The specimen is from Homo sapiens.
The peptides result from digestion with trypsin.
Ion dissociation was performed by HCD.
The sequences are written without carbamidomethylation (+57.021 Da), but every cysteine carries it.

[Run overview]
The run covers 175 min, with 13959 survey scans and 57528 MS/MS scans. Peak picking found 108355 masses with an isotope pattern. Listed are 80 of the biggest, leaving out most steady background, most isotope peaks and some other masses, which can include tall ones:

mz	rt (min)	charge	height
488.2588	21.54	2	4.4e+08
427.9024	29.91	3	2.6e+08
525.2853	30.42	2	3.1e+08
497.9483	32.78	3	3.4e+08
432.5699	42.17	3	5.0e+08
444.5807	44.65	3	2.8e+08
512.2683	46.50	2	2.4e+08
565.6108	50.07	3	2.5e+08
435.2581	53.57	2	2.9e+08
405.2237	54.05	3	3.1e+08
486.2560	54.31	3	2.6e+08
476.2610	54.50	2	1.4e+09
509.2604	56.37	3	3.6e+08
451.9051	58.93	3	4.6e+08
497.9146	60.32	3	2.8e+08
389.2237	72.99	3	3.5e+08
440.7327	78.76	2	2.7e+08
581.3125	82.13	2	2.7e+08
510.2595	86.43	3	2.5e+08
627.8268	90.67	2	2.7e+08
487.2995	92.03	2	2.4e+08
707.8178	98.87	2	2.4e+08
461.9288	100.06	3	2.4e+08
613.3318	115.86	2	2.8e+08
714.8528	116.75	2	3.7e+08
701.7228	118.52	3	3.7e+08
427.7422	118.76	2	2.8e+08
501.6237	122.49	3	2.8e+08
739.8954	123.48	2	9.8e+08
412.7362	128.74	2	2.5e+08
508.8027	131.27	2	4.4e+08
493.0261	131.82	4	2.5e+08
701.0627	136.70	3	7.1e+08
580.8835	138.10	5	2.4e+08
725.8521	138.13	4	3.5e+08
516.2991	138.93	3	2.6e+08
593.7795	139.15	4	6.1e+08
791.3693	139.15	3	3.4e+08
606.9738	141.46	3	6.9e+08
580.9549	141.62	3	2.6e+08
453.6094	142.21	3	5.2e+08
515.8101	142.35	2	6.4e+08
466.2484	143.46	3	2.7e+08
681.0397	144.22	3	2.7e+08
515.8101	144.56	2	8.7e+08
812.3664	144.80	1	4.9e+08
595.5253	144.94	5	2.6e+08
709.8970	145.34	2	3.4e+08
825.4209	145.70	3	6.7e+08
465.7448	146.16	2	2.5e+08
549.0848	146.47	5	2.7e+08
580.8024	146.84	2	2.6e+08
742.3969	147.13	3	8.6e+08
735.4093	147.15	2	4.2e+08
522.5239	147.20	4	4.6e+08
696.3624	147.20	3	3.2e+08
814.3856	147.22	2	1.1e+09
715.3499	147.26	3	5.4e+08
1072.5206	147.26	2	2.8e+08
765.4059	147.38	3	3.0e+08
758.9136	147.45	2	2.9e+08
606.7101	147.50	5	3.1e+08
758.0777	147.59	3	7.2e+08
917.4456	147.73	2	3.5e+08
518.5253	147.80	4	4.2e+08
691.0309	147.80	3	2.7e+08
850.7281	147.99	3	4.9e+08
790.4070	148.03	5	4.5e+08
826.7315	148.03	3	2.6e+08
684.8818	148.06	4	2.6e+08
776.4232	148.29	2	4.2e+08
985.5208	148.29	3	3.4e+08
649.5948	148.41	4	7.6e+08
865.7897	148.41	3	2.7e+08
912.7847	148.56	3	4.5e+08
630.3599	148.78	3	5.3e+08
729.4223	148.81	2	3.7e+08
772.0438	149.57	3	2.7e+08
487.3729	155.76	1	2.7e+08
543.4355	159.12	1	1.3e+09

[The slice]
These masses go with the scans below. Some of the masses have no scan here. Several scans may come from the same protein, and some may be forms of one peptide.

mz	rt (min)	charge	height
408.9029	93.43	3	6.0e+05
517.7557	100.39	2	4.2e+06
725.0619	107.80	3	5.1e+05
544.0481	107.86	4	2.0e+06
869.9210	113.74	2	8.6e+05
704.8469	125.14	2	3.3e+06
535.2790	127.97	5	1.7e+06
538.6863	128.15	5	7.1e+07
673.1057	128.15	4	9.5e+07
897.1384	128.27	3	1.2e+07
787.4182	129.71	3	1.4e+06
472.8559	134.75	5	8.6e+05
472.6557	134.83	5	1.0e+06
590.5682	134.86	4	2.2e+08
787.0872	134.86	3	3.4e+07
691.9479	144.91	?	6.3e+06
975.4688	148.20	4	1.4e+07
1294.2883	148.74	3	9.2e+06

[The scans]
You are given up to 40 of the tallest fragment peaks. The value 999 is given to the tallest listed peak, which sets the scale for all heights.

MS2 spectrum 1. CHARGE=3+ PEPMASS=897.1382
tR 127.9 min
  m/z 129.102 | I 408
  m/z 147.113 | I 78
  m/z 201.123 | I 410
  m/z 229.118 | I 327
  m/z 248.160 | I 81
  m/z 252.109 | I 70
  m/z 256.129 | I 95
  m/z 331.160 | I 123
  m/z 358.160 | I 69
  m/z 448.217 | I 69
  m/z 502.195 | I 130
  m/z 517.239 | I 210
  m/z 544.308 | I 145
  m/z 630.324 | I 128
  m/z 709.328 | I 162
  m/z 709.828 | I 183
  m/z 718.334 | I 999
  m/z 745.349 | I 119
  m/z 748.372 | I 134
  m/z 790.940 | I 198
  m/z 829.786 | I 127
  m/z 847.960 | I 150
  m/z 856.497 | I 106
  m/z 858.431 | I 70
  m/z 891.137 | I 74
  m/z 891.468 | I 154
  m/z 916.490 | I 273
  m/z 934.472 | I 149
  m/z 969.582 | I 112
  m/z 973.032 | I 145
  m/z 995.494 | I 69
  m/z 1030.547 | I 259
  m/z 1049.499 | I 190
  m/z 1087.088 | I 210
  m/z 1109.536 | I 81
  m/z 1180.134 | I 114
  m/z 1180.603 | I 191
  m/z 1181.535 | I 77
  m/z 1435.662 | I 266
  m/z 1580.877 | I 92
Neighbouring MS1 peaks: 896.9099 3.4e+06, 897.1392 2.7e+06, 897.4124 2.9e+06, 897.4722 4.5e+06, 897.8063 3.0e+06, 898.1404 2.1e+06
What each peak is: 147.113 y1 +K, 248.160 y2 +T, 544.308 y5 +PQA, 856.497 y8 +GRV, 969.582 y9 +I, 1580.877 y15, 790.940 y15++, 847.960 y16++ +N, 916.490 y17++ +H, 973.032 y18++ +I, 1030.547 y19++ +D, 1087.088 y20++ +I, 1180.134 y21++ +W, 829.786 y22+++ +K, 331.160 b3 +SDK, 517.239 b4 +W, 630.324 b5 +I, 745.349 b6 +D, 858.431 b7 +I, 995.494 b8 +H, 1109.536 b9 +N, 129.102 y1-H2O, 891.137 precursor-H2O+++, 891.468 precursor-NH3+++, 201.123 int. ID-CO, 229.118 int. ID, 252.109 int. HN
Possible sequences:
1. SDKWIDIHNPATNEVIGRVPQATK (99%)
Protein: Methylmalonate-semialdehyde/malonate-semialdehyde dehydrogenase [acylating], mitochondrial (ALDH6A1, Q02252)

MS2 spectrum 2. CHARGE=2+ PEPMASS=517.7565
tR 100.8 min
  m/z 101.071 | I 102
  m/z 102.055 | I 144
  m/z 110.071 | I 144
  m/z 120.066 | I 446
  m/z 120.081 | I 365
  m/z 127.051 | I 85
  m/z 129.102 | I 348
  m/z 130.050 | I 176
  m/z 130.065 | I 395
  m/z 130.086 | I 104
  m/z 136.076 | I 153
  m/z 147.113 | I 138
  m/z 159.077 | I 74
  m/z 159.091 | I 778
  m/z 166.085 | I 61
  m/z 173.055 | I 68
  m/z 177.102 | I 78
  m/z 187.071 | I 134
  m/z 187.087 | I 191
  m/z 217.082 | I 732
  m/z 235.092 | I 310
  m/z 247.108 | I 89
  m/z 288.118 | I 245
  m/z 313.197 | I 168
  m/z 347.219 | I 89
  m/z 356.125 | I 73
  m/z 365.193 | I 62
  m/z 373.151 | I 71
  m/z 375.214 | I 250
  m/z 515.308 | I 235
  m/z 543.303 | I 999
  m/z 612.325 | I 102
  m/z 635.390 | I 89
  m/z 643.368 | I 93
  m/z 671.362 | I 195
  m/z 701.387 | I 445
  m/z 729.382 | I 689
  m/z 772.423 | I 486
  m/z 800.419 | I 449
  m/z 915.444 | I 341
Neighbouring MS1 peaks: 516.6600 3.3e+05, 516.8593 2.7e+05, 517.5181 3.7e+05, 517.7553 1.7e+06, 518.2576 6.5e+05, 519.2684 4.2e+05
What each peak is: 120.066 y1 +T, 235.092 y2 +D, 375.214 b3 +RAF, 543.303 b5 +PA, 729.382 b6 +W, 365.193 b6++, 800.419 b7 +A, 915.444 b8 +D, 102.055 y1-H2O, 217.082 y2-H2O, 288.118 y3-H2O, 347.219 a3, 515.308 a5, 701.387 a6, 772.423 a7, 159.077 int. AD-CO, 187.071 int. AD, 373.151 int. WAD, 120.081 imm F, 159.091 imm W
Possible sequences:
1. RAFPAWADT (99%)
Protein: Methylmalonate-semialdehyde/malonate-semialdehyde dehydrogenase [acylating], mitochondrial (ALDH6A1, Q02252)

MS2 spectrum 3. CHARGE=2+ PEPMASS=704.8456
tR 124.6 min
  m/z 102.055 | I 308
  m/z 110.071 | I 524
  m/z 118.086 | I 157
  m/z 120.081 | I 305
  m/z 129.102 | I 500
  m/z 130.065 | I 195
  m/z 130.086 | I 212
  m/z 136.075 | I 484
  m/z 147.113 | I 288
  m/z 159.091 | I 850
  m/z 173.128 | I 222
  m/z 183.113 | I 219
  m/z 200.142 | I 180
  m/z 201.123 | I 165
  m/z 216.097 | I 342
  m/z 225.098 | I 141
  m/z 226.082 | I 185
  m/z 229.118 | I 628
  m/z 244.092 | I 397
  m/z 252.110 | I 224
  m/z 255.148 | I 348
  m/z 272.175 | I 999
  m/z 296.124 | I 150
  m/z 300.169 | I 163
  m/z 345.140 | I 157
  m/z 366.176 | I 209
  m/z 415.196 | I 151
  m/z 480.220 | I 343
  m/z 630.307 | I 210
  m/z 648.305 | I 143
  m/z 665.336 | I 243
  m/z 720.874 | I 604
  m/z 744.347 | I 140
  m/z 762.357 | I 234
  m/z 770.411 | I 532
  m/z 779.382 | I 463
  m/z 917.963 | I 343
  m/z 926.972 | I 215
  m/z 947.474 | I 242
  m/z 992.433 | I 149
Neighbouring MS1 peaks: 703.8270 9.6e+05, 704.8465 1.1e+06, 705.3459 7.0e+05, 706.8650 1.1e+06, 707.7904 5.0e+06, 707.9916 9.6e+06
What each peak is: 118.086 y1 +V, 630.307 y6, 744.347 y7 +N, 300.169 b2 +WI, 415.196 b3 +D, 665.336 b5 +IH, 779.382 b6 +N, 947.474 b8 +PA, 229.118 y2-H2O, 762.357 b6-NH3, 272.175 a2, 345.140 int. TNE, 366.176 int. DIH, 480.220 int. DIHN, 102.055 imm E, 110.071 imm H, 159.091 imm W
Possible sequences:
1. WIDIHNPATNEV (99%)
Protein: Methylmalonate-semialdehyde/malonate-semialdehyde dehydrogenase [acylating], mitochondrial (ALDH6A1, Q02252)

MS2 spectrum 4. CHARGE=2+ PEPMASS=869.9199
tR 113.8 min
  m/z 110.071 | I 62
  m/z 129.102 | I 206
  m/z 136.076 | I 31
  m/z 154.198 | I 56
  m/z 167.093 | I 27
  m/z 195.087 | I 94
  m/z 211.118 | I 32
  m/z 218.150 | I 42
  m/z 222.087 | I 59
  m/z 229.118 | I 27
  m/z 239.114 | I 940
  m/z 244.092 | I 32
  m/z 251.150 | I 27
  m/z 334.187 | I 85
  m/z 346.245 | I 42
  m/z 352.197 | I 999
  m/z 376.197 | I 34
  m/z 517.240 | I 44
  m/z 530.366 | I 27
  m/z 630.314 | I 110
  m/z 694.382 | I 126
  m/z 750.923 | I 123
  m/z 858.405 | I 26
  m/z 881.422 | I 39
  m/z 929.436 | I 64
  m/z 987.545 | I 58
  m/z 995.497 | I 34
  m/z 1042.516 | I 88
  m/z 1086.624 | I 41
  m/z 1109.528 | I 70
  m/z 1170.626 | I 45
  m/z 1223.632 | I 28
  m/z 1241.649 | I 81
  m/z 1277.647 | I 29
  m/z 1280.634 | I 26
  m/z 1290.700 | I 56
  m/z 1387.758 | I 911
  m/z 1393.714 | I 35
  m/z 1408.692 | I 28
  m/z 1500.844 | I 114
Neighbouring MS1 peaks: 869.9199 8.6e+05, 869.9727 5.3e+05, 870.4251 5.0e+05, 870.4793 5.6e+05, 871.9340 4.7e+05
Compared with scan 3, the neutral mass is about 330.15 Da heavier. Moved by the same mass: scan 3's b2 to 630.314 (b5 here), b5 to 995.497 (b8 here), b6 to 1109.528 (b9 here), b8 to 1277.647 (b11 here).
What each peak is: 881.422 y8, 1408.692 y12, 517.240 b4, 630.314 b5 +I, 995.497 b8 +DIH, 1109.528 b9 +N, 1277.647 b11 +PA, 229.118 y2-H2O, 110.071 imm H
Possible sequences:
1. SDKWIDIHNPATNEV (90%)
Protein: Methylmalonate-semialdehyde/malonate-semialdehyde dehydrogenase [acylating], mitochondrial (ALDH6A1, Q02252)

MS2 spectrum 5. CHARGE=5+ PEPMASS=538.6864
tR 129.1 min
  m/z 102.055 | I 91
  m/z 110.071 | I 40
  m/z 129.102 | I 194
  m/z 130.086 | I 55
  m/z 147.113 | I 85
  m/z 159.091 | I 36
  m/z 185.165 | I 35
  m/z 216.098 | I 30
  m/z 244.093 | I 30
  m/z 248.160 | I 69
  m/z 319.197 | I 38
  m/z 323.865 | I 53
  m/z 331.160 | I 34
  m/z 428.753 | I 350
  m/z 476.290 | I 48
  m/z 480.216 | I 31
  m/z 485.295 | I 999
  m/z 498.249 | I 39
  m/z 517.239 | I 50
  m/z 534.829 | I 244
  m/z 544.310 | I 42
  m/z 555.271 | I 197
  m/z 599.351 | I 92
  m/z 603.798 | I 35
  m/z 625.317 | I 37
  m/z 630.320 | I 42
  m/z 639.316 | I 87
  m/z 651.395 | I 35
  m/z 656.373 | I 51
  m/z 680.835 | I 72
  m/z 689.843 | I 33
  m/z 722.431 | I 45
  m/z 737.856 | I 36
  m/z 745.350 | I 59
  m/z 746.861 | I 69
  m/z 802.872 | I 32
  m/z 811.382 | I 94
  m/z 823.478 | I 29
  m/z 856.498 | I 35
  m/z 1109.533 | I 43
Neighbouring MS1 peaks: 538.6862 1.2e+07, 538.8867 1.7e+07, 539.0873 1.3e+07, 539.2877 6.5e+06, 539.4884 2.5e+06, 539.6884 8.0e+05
The same neutral mass as scan 1, in a different charge state. Recurring here: scan 1's b4, b5, b6, b9, y1, y2, y5 and y8.
What each peak is: 147.113 y1 +K, 248.160 y2 +T, 319.197 y3 +A, 544.310 y5 +PQ, 856.498 y8 +GRV, 428.753 y8++, 485.295 y9++ +I, 323.865 y9+++, 534.829 y10++ +V, 599.351 y11++ +E, 656.373 y12++ +N, 331.160 b3 +SDK, 517.239 b4 +W, 630.320 b5 +I, 745.350 b6 +D, 498.249 b8++ +IH, 1109.533 b9 +N, 555.271 b9++, 603.798 b10++ +P, 639.316 b11++ +A, 689.843 b12++ +T, 746.861 b13++ +N, 811.382 b14++ +E, 129.102 y1-H2O, 130.086 y1-NH3, 476.290 y9-H2O++, 680.835 b12-H2O++, 737.856 b13-H2O++, 802.872 b14-NH3++, 216.098 int. TN, 244.093 int. NE, 480.216 int. DIHN, 102.055 imm E, 110.071 imm H, 159.091 imm W
Possible sequences:
1. SDKWIDIHNPATNEVIGRVPQATK (99%)
Protein: Methylmalonate-semialdehyde/malonate-semialdehyde dehydrogenase [acylating], mitochondrial (ALDH6A1, Q02252)

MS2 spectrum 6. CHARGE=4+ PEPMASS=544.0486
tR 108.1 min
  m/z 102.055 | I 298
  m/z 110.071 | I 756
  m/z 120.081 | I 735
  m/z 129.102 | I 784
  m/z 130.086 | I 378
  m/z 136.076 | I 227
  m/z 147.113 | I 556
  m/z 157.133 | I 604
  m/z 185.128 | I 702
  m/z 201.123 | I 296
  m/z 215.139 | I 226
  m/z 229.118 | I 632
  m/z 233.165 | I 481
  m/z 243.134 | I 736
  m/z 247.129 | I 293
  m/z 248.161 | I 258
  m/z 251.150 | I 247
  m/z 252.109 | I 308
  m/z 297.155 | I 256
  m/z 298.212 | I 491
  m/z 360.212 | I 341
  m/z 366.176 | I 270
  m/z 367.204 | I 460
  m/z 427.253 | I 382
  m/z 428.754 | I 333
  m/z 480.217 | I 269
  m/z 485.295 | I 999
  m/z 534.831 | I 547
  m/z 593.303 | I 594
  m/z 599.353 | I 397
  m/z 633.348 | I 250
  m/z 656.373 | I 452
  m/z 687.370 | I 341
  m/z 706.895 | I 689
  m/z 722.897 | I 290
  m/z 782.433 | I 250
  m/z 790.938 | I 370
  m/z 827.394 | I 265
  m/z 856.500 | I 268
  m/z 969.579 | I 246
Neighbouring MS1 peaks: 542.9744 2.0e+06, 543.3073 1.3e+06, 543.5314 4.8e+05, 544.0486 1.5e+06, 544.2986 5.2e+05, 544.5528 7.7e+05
Relative to scan 1, this peptide measures about 516.23 Da lighter. Shared peaks include that scan's y1, y2, y8, y9 and y15++. Moved by the same mass: scan 1's b6 to 229.118 (b2 here), b9 to 593.303 (b5 here).
What each peak is: 147.113 y1 +K, 248.161 y2 +T, 856.500 y8, 428.754 y8++, 969.579 y9 +I, 485.295 y9++, 534.831 y10++ +V, 599.353 y11++ +E, 656.373 y12++ +N, 706.895 y13++ +T, 790.938 y15++ +PA, 687.370 y19+++, 229.118 b2 +ID, 593.303 b5 +IHN, 297.155 b5++, 129.102 y1-H2O, 130.086 y1-NH3, 782.433 y15-NH3++, 201.123 a2, 251.150 int. IH, 252.109 int. HN, 366.176 int. DIH, 480.217 int. DIHN, 102.055 imm E, 110.071 imm H
Possible sequences:
1. IDIHNPATNEVIGRVPQATK (99%)
Protein: Methylmalonate-semialdehyde/malonate-semialdehyde dehydrogenase [acylating], mitochondrial (ALDH6A1, Q02252)

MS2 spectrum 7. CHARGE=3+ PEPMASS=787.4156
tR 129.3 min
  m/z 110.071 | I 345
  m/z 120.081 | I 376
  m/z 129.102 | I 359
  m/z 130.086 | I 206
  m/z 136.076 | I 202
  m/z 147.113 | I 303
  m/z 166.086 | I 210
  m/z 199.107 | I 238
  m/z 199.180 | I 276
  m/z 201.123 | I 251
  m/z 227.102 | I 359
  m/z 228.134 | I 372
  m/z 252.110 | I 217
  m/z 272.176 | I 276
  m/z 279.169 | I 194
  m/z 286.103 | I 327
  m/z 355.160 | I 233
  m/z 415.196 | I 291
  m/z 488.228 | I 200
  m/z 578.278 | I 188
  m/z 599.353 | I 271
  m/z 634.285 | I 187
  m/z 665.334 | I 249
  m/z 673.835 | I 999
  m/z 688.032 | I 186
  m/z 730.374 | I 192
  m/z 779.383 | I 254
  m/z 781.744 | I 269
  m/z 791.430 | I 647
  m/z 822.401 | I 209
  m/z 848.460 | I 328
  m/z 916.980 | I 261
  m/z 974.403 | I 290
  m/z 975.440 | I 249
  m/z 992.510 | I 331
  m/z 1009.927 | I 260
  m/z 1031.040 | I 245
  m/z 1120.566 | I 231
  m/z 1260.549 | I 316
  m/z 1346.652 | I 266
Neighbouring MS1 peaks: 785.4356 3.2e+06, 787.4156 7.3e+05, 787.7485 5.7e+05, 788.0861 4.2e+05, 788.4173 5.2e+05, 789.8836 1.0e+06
Against scan 3, the neutral mass is about 951.55 Da heavier. Recurring here: scan 3's b3, b5 and b6.
What each peak is: 147.113 y1 +K, 599.353 y11++, 791.430 y15++, 848.460 y16++ +N, 916.980 y17++ +H, 1031.040 y19++ +DI, 415.196 b3 +WID, 665.334 b5 +IH, 779.383 b6 +N, 129.102 y1-H2O, 130.086 y1-NH3, 272.176 a2, 781.744 precursor-NH3+++, 110.071 imm H
Possible sequences:
1. WIDIHNPATN(deam)EVIGRVPQATK (80%)
Protein: Methylmalonate-semialdehyde/malonate-semialdehyde dehydrogenase [acylating], mitochondrial (ALDH6A1, Q02252), if the peptide is right

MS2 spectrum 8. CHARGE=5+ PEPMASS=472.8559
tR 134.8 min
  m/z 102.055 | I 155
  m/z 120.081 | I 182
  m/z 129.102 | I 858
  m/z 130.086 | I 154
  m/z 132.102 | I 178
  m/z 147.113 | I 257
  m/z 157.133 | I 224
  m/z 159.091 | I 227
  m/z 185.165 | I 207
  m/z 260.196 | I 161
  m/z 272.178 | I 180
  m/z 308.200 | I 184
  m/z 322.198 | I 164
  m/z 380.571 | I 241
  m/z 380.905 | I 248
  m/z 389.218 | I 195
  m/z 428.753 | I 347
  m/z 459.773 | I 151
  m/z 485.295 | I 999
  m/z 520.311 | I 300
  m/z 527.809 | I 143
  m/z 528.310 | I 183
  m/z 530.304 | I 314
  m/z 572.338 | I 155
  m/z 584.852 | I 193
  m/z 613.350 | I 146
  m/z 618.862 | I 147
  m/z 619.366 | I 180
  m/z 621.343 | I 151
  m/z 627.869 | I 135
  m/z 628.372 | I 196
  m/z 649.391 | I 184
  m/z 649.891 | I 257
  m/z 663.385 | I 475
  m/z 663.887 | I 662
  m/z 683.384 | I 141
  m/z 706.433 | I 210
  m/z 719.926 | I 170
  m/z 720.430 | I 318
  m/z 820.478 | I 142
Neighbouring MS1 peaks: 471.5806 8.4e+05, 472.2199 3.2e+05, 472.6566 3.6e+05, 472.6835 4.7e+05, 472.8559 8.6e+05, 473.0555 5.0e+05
What each peak is: 147.113 y1 +K, 322.198 y6++, 428.753 y8++ +GR, 485.295 y9++ +I, 129.102 y1-H2O, 130.086 y1-NH3, 272.178 a2, 102.055 imm E, 159.091 imm W
Possible sequences:
1. WIDIHNPATNEVIGRVPQATK at M+1 (60%)
Protein: Methylmalonate-semialdehyde/malonate-semialdehyde dehydrogenase [acylating], mitochondrial (ALDH6A1, Q02252), if the peptide is right

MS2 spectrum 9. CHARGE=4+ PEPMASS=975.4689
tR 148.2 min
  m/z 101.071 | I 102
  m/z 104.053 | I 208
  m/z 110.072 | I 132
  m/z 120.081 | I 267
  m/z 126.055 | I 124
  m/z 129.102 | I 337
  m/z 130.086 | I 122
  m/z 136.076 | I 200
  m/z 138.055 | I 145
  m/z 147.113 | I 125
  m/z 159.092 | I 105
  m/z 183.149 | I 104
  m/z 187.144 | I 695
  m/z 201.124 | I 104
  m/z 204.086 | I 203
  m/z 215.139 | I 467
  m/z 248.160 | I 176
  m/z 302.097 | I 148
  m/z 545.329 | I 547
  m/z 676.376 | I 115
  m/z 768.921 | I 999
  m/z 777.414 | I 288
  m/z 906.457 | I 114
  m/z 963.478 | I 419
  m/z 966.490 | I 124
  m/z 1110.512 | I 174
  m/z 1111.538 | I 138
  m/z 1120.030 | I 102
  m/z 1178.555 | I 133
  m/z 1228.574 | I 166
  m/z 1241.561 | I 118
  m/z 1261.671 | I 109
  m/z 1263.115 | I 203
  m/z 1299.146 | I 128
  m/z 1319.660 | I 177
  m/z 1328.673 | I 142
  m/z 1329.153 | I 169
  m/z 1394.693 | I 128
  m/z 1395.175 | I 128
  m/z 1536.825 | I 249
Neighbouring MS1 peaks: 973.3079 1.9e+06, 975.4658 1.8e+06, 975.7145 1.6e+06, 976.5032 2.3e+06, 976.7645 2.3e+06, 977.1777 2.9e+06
What each peak is: 147.113 y1 +K, 248.160 y2 +T, 545.329 y5 +PSI, 676.376 y6 +M, 777.414 y7 +T, 906.457 y8 +E, 963.478 y9 +G, 1110.512 y10 +M(ox), 1241.561 y11 +M, 215.139 b2 +TL, 1228.574 b23++, 1328.673 b25++ +SL, 129.102 y1-H2O, 130.086 y1-NH3, 1120.030 b21-NH3++, 1263.115 b24-H2O++, 1319.660 b25-H2O++, 187.144 a2, 201.124 int. VT, 302.097 int. EGD, 101.071 imm Q, 104.053 imm M, 110.072 imm H, 120.081 imm F
Possible sequences:
1. TLADAEGDVFRGLQVVEHACSVTSLMM(ox)GETMPSITK at M+2 (75%)
2. TLADAEGDVFRGLQ(deam)VVEHACSVTSLMM(ox)GETMPSITK at M+1 (5%)
3. TLADAEGDVFRGLQVVEHACSVTSLM(ox)MGETMPSITK at M+2 (5%)
Protein: Methylmalonate-semialdehyde/malonate-semialdehyde dehydrogenase [acylating], mitochondrial (ALDH6A1, Q02252)

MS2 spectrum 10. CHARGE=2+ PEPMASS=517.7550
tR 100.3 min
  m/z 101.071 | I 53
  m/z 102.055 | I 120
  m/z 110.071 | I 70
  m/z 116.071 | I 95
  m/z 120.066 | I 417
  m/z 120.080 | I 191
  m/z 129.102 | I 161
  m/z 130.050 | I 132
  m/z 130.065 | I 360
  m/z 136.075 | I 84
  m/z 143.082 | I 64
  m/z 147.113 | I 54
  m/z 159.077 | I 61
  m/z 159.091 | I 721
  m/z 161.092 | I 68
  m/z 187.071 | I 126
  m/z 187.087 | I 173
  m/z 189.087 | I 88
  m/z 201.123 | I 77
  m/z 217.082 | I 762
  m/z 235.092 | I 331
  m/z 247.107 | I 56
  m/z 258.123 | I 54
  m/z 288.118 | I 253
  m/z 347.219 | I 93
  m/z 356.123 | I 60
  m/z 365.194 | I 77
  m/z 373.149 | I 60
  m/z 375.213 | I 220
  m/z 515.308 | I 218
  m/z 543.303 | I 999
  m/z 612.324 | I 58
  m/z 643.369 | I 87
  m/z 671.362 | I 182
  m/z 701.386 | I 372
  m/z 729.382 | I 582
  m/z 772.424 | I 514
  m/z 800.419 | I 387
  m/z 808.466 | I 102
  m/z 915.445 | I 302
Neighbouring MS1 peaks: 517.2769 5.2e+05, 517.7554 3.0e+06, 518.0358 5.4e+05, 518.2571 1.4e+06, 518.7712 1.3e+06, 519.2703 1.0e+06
The same precursor as scan 2. Shared peaks include scan 2's b3, b5, b6, b6++, b7, b8, y1 and y2.
What each peak is: 120.066 y1 +T, 235.092 y2 +D, 375.213 b3 +RAF, 543.303 b5 +PA, 729.382 b6 +W, 365.194 b6++, 800.419 b7 +A, 915.445 b8 +D, 102.055 y1-H2O, 217.082 y2-H2O, 288.118 y3-H2O, 347.219 a3, 515.308 a5, 701.386 a6, 772.424 a7, 159.077 int. AD-CO, 187.071 int. AD, 258.123 int. AW, 373.149 int. WAD, 120.080 imm F, 159.091 imm W
Possible sequences:
1. RAFPAWADT (99%)
Protein: Methylmalonate-semialdehyde/malonate-semialdehyde dehydrogenase [acylating], mitochondrial (ALDH6A1, Q02252)

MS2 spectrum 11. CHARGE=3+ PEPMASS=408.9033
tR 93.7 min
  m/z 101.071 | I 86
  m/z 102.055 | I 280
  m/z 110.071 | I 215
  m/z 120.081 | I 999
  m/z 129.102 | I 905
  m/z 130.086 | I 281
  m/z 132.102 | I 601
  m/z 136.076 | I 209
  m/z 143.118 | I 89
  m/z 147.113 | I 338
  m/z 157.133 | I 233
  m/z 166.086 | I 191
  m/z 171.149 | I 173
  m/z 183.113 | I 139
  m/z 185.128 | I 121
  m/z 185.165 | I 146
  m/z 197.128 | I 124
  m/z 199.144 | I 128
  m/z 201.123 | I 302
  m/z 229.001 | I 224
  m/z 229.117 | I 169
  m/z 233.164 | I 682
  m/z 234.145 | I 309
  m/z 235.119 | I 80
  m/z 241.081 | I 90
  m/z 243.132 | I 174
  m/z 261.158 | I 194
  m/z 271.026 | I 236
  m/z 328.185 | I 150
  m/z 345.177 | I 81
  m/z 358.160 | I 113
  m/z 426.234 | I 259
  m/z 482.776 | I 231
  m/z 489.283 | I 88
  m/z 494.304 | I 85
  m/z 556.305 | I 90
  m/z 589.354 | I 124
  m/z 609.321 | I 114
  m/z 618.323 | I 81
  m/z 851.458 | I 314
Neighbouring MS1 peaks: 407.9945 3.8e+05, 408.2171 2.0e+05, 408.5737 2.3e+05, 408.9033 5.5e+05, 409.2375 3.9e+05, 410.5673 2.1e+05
What each peak is: 147.113 y1 +K, 234.145 y2 +S, 609.321 y5 +FVE, 851.458 y8 +GGK, 426.234 y8++, 482.776 y9++ +I, 556.305 y10++ +F, 261.158 b2 +LF, 129.102 y1-H2O, 130.086 y1-NH3, 345.177 y3-H2O, 233.164 a2, 201.123 int. VE-CO, 229.117 int. VE, 102.055 imm E, 120.081 imm F
Possible sequences:
1. LFIGGKFVESK (99%)
Protein: Methylmalonate-semialdehyde/malonate-semialdehyde dehydrogenase [acylating], mitochondrial (ALDH6A1, Q02252)

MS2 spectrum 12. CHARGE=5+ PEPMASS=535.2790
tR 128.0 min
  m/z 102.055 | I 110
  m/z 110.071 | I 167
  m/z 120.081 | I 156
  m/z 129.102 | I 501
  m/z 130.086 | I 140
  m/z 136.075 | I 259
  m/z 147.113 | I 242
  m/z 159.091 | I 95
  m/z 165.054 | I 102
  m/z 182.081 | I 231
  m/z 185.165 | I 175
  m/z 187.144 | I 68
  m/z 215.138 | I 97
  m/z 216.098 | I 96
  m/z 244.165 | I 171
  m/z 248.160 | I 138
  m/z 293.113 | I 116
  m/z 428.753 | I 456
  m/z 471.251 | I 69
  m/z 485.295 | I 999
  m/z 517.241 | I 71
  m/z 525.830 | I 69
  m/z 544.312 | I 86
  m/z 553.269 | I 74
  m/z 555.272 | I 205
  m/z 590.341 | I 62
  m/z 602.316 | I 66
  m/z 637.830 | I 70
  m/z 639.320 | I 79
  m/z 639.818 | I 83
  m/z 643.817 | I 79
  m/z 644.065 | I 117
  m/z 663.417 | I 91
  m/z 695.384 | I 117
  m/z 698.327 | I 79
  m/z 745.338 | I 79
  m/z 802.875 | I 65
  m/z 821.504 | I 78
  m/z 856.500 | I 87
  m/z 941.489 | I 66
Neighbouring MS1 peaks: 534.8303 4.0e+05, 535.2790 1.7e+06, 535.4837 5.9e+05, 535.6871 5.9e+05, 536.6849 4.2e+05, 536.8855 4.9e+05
What each peak is: 147.113 y1 +K, 248.160 y2 +T, 544.312 y5 +PQA, 856.500 y8 +GRV, 428.753 y8++, 485.295 y9++ +I, 517.241 b4, 555.272 b9++, 639.320 b11++ +PA, 802.875 b14++ +TN(-nh3)E, 129.102 y1-H2O, 130.086 y1-NH3, 525.830 y10-H2O++, 590.341 y11-H2O++, 102.055 imm E, 110.071 imm H, 159.091 imm W, 639.818 b11++ 13C
Possible sequences:
1. SDKWIDIHNPATN(-nh3)EVIGRVPQATK (35%)
Protein: Methylmalonate-semialdehyde/malonate-semialdehyde dehydrogenase [acylating], mitochondrial (ALDH6A1, Q02252), if the peptide is right

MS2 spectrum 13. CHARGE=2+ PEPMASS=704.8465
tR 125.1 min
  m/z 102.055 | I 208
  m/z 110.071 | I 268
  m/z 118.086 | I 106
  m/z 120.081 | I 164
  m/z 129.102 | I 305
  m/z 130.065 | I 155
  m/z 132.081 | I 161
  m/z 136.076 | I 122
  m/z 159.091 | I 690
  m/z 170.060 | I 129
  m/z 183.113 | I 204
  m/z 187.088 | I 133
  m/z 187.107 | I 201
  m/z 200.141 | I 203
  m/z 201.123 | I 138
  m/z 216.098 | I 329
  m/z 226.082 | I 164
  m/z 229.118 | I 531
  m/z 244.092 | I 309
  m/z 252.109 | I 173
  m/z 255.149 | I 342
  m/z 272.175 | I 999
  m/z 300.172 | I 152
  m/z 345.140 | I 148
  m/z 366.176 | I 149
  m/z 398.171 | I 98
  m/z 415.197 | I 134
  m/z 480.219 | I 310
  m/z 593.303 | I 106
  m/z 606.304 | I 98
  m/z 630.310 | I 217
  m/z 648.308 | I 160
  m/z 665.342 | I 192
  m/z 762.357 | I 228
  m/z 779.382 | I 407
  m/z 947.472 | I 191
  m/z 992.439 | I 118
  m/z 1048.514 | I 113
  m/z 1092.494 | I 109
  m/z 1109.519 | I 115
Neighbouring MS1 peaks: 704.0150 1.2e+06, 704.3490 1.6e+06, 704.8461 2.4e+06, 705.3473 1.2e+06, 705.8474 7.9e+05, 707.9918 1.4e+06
The same precursor as scan 3. Recurring here: that scan's b2, b3, b5, b6, b8, y1 and y6.
What each peak is: 118.086 y1 +V, 630.310 y6, 1109.519 y10, 300.172 b2 +WI, 415.197 b3 +D, 665.342 b5 +IH, 779.382 b6 +N, 947.472 b8 +PA, 1048.514 b9 +T, 229.118 y2-H2O, 1092.494 y10-NH3, 762.357 b6-NH3, 272.175 a2, 216.098 int. TN, 226.082 int. NE-H2O, 244.092 int. NE, 252.109 int. HN, 345.140 int. TNE, 366.176 int. DIH, 480.219 int. DIHN, 102.055 imm E, 110.071 imm H, 159.091 imm W
Possible sequences:
1. WIDIHNPATNEV (99%)
Protein: Methylmalonate-semialdehyde/malonate-semialdehyde dehydrogenase [acylating], mitochondrial (ALDH6A1, Q02252)

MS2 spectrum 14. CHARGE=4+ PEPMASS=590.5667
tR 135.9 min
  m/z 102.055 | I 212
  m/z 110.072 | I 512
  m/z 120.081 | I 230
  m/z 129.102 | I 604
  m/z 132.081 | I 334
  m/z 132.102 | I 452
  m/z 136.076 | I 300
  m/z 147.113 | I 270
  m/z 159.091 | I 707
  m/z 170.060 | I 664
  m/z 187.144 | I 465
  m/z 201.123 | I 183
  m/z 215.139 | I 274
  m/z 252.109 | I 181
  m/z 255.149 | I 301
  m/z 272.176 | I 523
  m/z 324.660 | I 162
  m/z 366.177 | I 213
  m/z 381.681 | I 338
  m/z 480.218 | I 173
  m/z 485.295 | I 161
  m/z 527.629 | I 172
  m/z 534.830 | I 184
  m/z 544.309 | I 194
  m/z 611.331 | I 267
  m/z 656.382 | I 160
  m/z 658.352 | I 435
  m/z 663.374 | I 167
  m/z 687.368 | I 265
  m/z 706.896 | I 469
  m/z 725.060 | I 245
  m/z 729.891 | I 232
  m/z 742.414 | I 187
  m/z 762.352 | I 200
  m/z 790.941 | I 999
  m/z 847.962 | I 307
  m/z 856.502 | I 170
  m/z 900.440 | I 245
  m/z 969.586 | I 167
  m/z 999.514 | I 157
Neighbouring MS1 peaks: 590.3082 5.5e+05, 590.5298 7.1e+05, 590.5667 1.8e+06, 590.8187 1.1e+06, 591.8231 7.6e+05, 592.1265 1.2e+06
Compared with scan 6, the neutral mass is about 186.07 Da heavier. Shared peaks include scan 6's y1, y8, y9, y9++, y10++, y13++, y15++ and y19+++.
What each peak is: 147.113 y1 +K, 544.309 y5, 856.502 y8 +GRV, 969.586 y9 +I, 485.295 y9++, 534.830 y10++ +V, 706.896 y13++ +TNE, 742.414 y14++ +A, 790.941 y15++ +P, 527.629 y15+++, 847.962 y16++ +N, 611.331 y17+++ +H, 687.368 y19+++ +DI, 725.060 y20+++ +I, 129.102 y1-H2O, 762.352 b6-NH3, 381.681 b6-NH3++, 272.176 a2, 252.109 int. HN, 366.177 int. DIH, 480.218 int. DIHN, 102.055 imm E, 110.072 imm H, 159.091 imm W
Possible sequences:
1. WIDIHNPATNEVIGRVPQATK (99%)
Protein: Methylmalonate-semialdehyde/malonate-semialdehyde dehydrogenase [acylating], mitochondrial (ALDH6A1, Q02252)

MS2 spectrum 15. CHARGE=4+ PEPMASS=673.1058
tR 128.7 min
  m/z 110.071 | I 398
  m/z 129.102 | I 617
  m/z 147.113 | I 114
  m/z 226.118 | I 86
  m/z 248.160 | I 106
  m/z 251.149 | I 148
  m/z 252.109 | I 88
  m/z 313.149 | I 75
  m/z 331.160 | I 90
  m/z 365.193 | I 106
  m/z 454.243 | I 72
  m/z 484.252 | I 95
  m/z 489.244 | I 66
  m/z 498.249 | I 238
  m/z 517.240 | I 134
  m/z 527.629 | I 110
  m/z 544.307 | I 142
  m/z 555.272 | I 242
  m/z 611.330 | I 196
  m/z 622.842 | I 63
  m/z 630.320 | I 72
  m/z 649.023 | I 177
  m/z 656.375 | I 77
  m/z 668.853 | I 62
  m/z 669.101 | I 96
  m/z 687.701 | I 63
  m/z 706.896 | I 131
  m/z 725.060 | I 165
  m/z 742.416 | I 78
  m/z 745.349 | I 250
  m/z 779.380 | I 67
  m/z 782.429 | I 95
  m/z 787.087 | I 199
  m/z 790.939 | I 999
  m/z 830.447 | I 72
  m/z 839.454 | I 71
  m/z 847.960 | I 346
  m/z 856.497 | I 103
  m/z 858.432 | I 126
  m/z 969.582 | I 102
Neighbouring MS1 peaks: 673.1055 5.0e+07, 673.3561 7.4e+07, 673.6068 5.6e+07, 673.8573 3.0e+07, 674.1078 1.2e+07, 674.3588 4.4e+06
Same neutral mass as scan 1, at another charge. The peaks in common include scan 1's b7, y1, y2, y5, y8, y9, y15++ and y16++.
What each peak is: 147.113 y1 +K, 248.160 y2 +T, 544.307 y5 +PQA, 856.497 y8 +GRV, 969.582 y9 +I, 656.375 y12++ +NEV, 706.896 y13++ +T, 742.416 y14++ +A, 790.939 y15++ +P, 527.629 y15+++, 847.960 y16++ +N, 611.330 y17+++ +H, 649.023 y18+++ +I, 725.060 y20+++ +ID, 787.087 y21+++ +W, 331.160 b3 +SDK, 517.240 b4 +W, 630.320 b5 +I, 745.349 b6 +D, 858.432 b7 +I, 498.249 b8++ +H, 555.272 b9++ +N, 129.102 y1-H2O, 782.429 y15-NH3++, 839.454 y16-NH3++, 313.149 b3-H2O, 489.244 b8-H2O++, 668.853 precursor-NH3++++, 226.118 int. PQ, 251.149 int. IH, 252.109 int. HN, 365.193 int. IHN, 110.071 imm H, 669.101 precursor-NH3++++ 13C
Possible sequences:
1. SDKWIDIHNPATNEVIGRVPQATK (99%)
Protein: Methylmalonate-semialdehyde/malonate-semialdehyde dehydrogenase [acylating], mitochondrial (ALDH6A1, Q02252)

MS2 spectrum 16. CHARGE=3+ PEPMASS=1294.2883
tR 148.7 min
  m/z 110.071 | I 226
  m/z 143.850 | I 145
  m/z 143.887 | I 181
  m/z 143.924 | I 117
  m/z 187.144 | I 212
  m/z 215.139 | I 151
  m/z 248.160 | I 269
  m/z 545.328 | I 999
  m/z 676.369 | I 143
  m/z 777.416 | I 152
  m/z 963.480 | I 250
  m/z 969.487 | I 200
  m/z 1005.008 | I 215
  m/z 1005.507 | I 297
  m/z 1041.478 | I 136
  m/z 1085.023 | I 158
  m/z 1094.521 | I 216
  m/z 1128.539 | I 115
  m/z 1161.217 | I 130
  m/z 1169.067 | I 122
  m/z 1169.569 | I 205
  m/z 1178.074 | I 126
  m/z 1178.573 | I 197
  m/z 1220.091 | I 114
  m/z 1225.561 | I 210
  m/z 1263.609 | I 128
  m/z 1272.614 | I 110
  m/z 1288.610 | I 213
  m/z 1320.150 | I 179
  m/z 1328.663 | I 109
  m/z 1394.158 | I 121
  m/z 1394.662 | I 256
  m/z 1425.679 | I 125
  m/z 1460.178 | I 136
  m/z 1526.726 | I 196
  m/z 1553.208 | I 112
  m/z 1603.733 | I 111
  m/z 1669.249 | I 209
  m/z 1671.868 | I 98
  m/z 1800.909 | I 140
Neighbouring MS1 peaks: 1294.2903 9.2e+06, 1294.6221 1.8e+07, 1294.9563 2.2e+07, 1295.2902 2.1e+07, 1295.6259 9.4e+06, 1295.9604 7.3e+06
What each peak is: 248.160 y2 +TK, 545.328 y5 +PSI, 676.369 y6 +M, 777.416 y7 +T, 963.480 y9 +GE, 1094.521 y10 +M, 1225.561 y11 +M, 1425.679 y13 +SL, 1526.726 y14 +T, 215.139 b2 +TL, 1671.868 b16, 1800.909 b17 +E, 969.487 b18++ +H, 1005.008 b19++ +A, 1085.023 b20++ +C, 1128.539 b21++ +S, 1178.074 b22++ +V, 1328.663 b25++ +TSL, 1169.067 b22-H2O++, 1169.569 b22-NH3++, 1220.091 b23-NH3++, 1263.609 b24-NH3++, 1320.150 b25-NH3++, 187.144 a2, 1288.610 precursor-NH3+++, 110.071 imm H, 1005.507 b19++ 13C, 1178.573 b22++ 13C
Possible sequences:
1. TLADAEGDVFRGLQVVEHACSVTSLMMGETMPSITK (90%)
Protein: Methylmalonate-semialdehyde/malonate-semialdehyde dehydrogenase [acylating], mitochondrial (ALDH6A1, Q02252)

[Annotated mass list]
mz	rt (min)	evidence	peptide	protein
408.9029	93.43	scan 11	LFIGGKFVESK	ALDH6A1
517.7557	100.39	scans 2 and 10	RAFPAWADT	ALDH6A1
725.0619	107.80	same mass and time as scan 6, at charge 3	IDIHNPATNEVIGRVPQATK	ALDH6A1
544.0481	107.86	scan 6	IDIHNPATNEVIGRVPQATK	ALDH6A1
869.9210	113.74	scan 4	SDKWIDIHNPATNEV	ALDH6A1
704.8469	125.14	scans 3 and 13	WIDIHNPATNEV	ALDH6A1
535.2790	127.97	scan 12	SDKWIDIHNPATN(-nh3)EVIGRVPQATK (only a guess)	ALDH6A1, if the peptide is right
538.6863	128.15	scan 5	SDKWIDIHNPATNEVIGRVPQATK	ALDH6A1
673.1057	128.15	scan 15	SDKWIDIHNPATNEVIGRVPQATK	ALDH6A1
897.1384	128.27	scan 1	SDKWIDIHNPATNEVIGRVPQATK	ALDH6A1
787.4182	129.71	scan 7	WIDIHNPATN(deam)EVIGRVPQATK (uncertain)	ALDH6A1, if the peptide is right
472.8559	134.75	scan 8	WIDIHNPATNEVIGRVPQATK at M+1 (uncertain)	ALDH6A1, if the peptide is right
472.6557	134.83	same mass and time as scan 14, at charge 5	WIDIHNPATNEVIGRVPQATK	ALDH6A1
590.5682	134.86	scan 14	WIDIHNPATNEVIGRVPQATK	ALDH6A1
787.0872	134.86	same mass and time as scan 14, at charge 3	WIDIHNPATNEVIGRVPQATK	ALDH6A1
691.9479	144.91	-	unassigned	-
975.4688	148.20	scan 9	TLADAEGDVFRGLQVVEHACSVTSLMM(ox)GETMPSITK at M+2 (modification uncertain)	ALDH6A1
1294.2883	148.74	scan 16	TLADAEGDVFRGLQVVEHACSVTSLMMGETMPSITK	ALDH6A1

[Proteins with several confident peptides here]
- Scans 1, 2, 3, 4, 5, 6, 9, 10, 11, 13, 14, 15 and 16: 8 peptides of Methylmalonate-semialdehyde/malonate-semialdehyde dehydrogenase [acylating], mitochondrial (ALDH6A1, Q02252). These scans cover residues 42-76, 88-96 and 130-165 of its 535 residues. Scans 7, 8 and 12 may belong here too.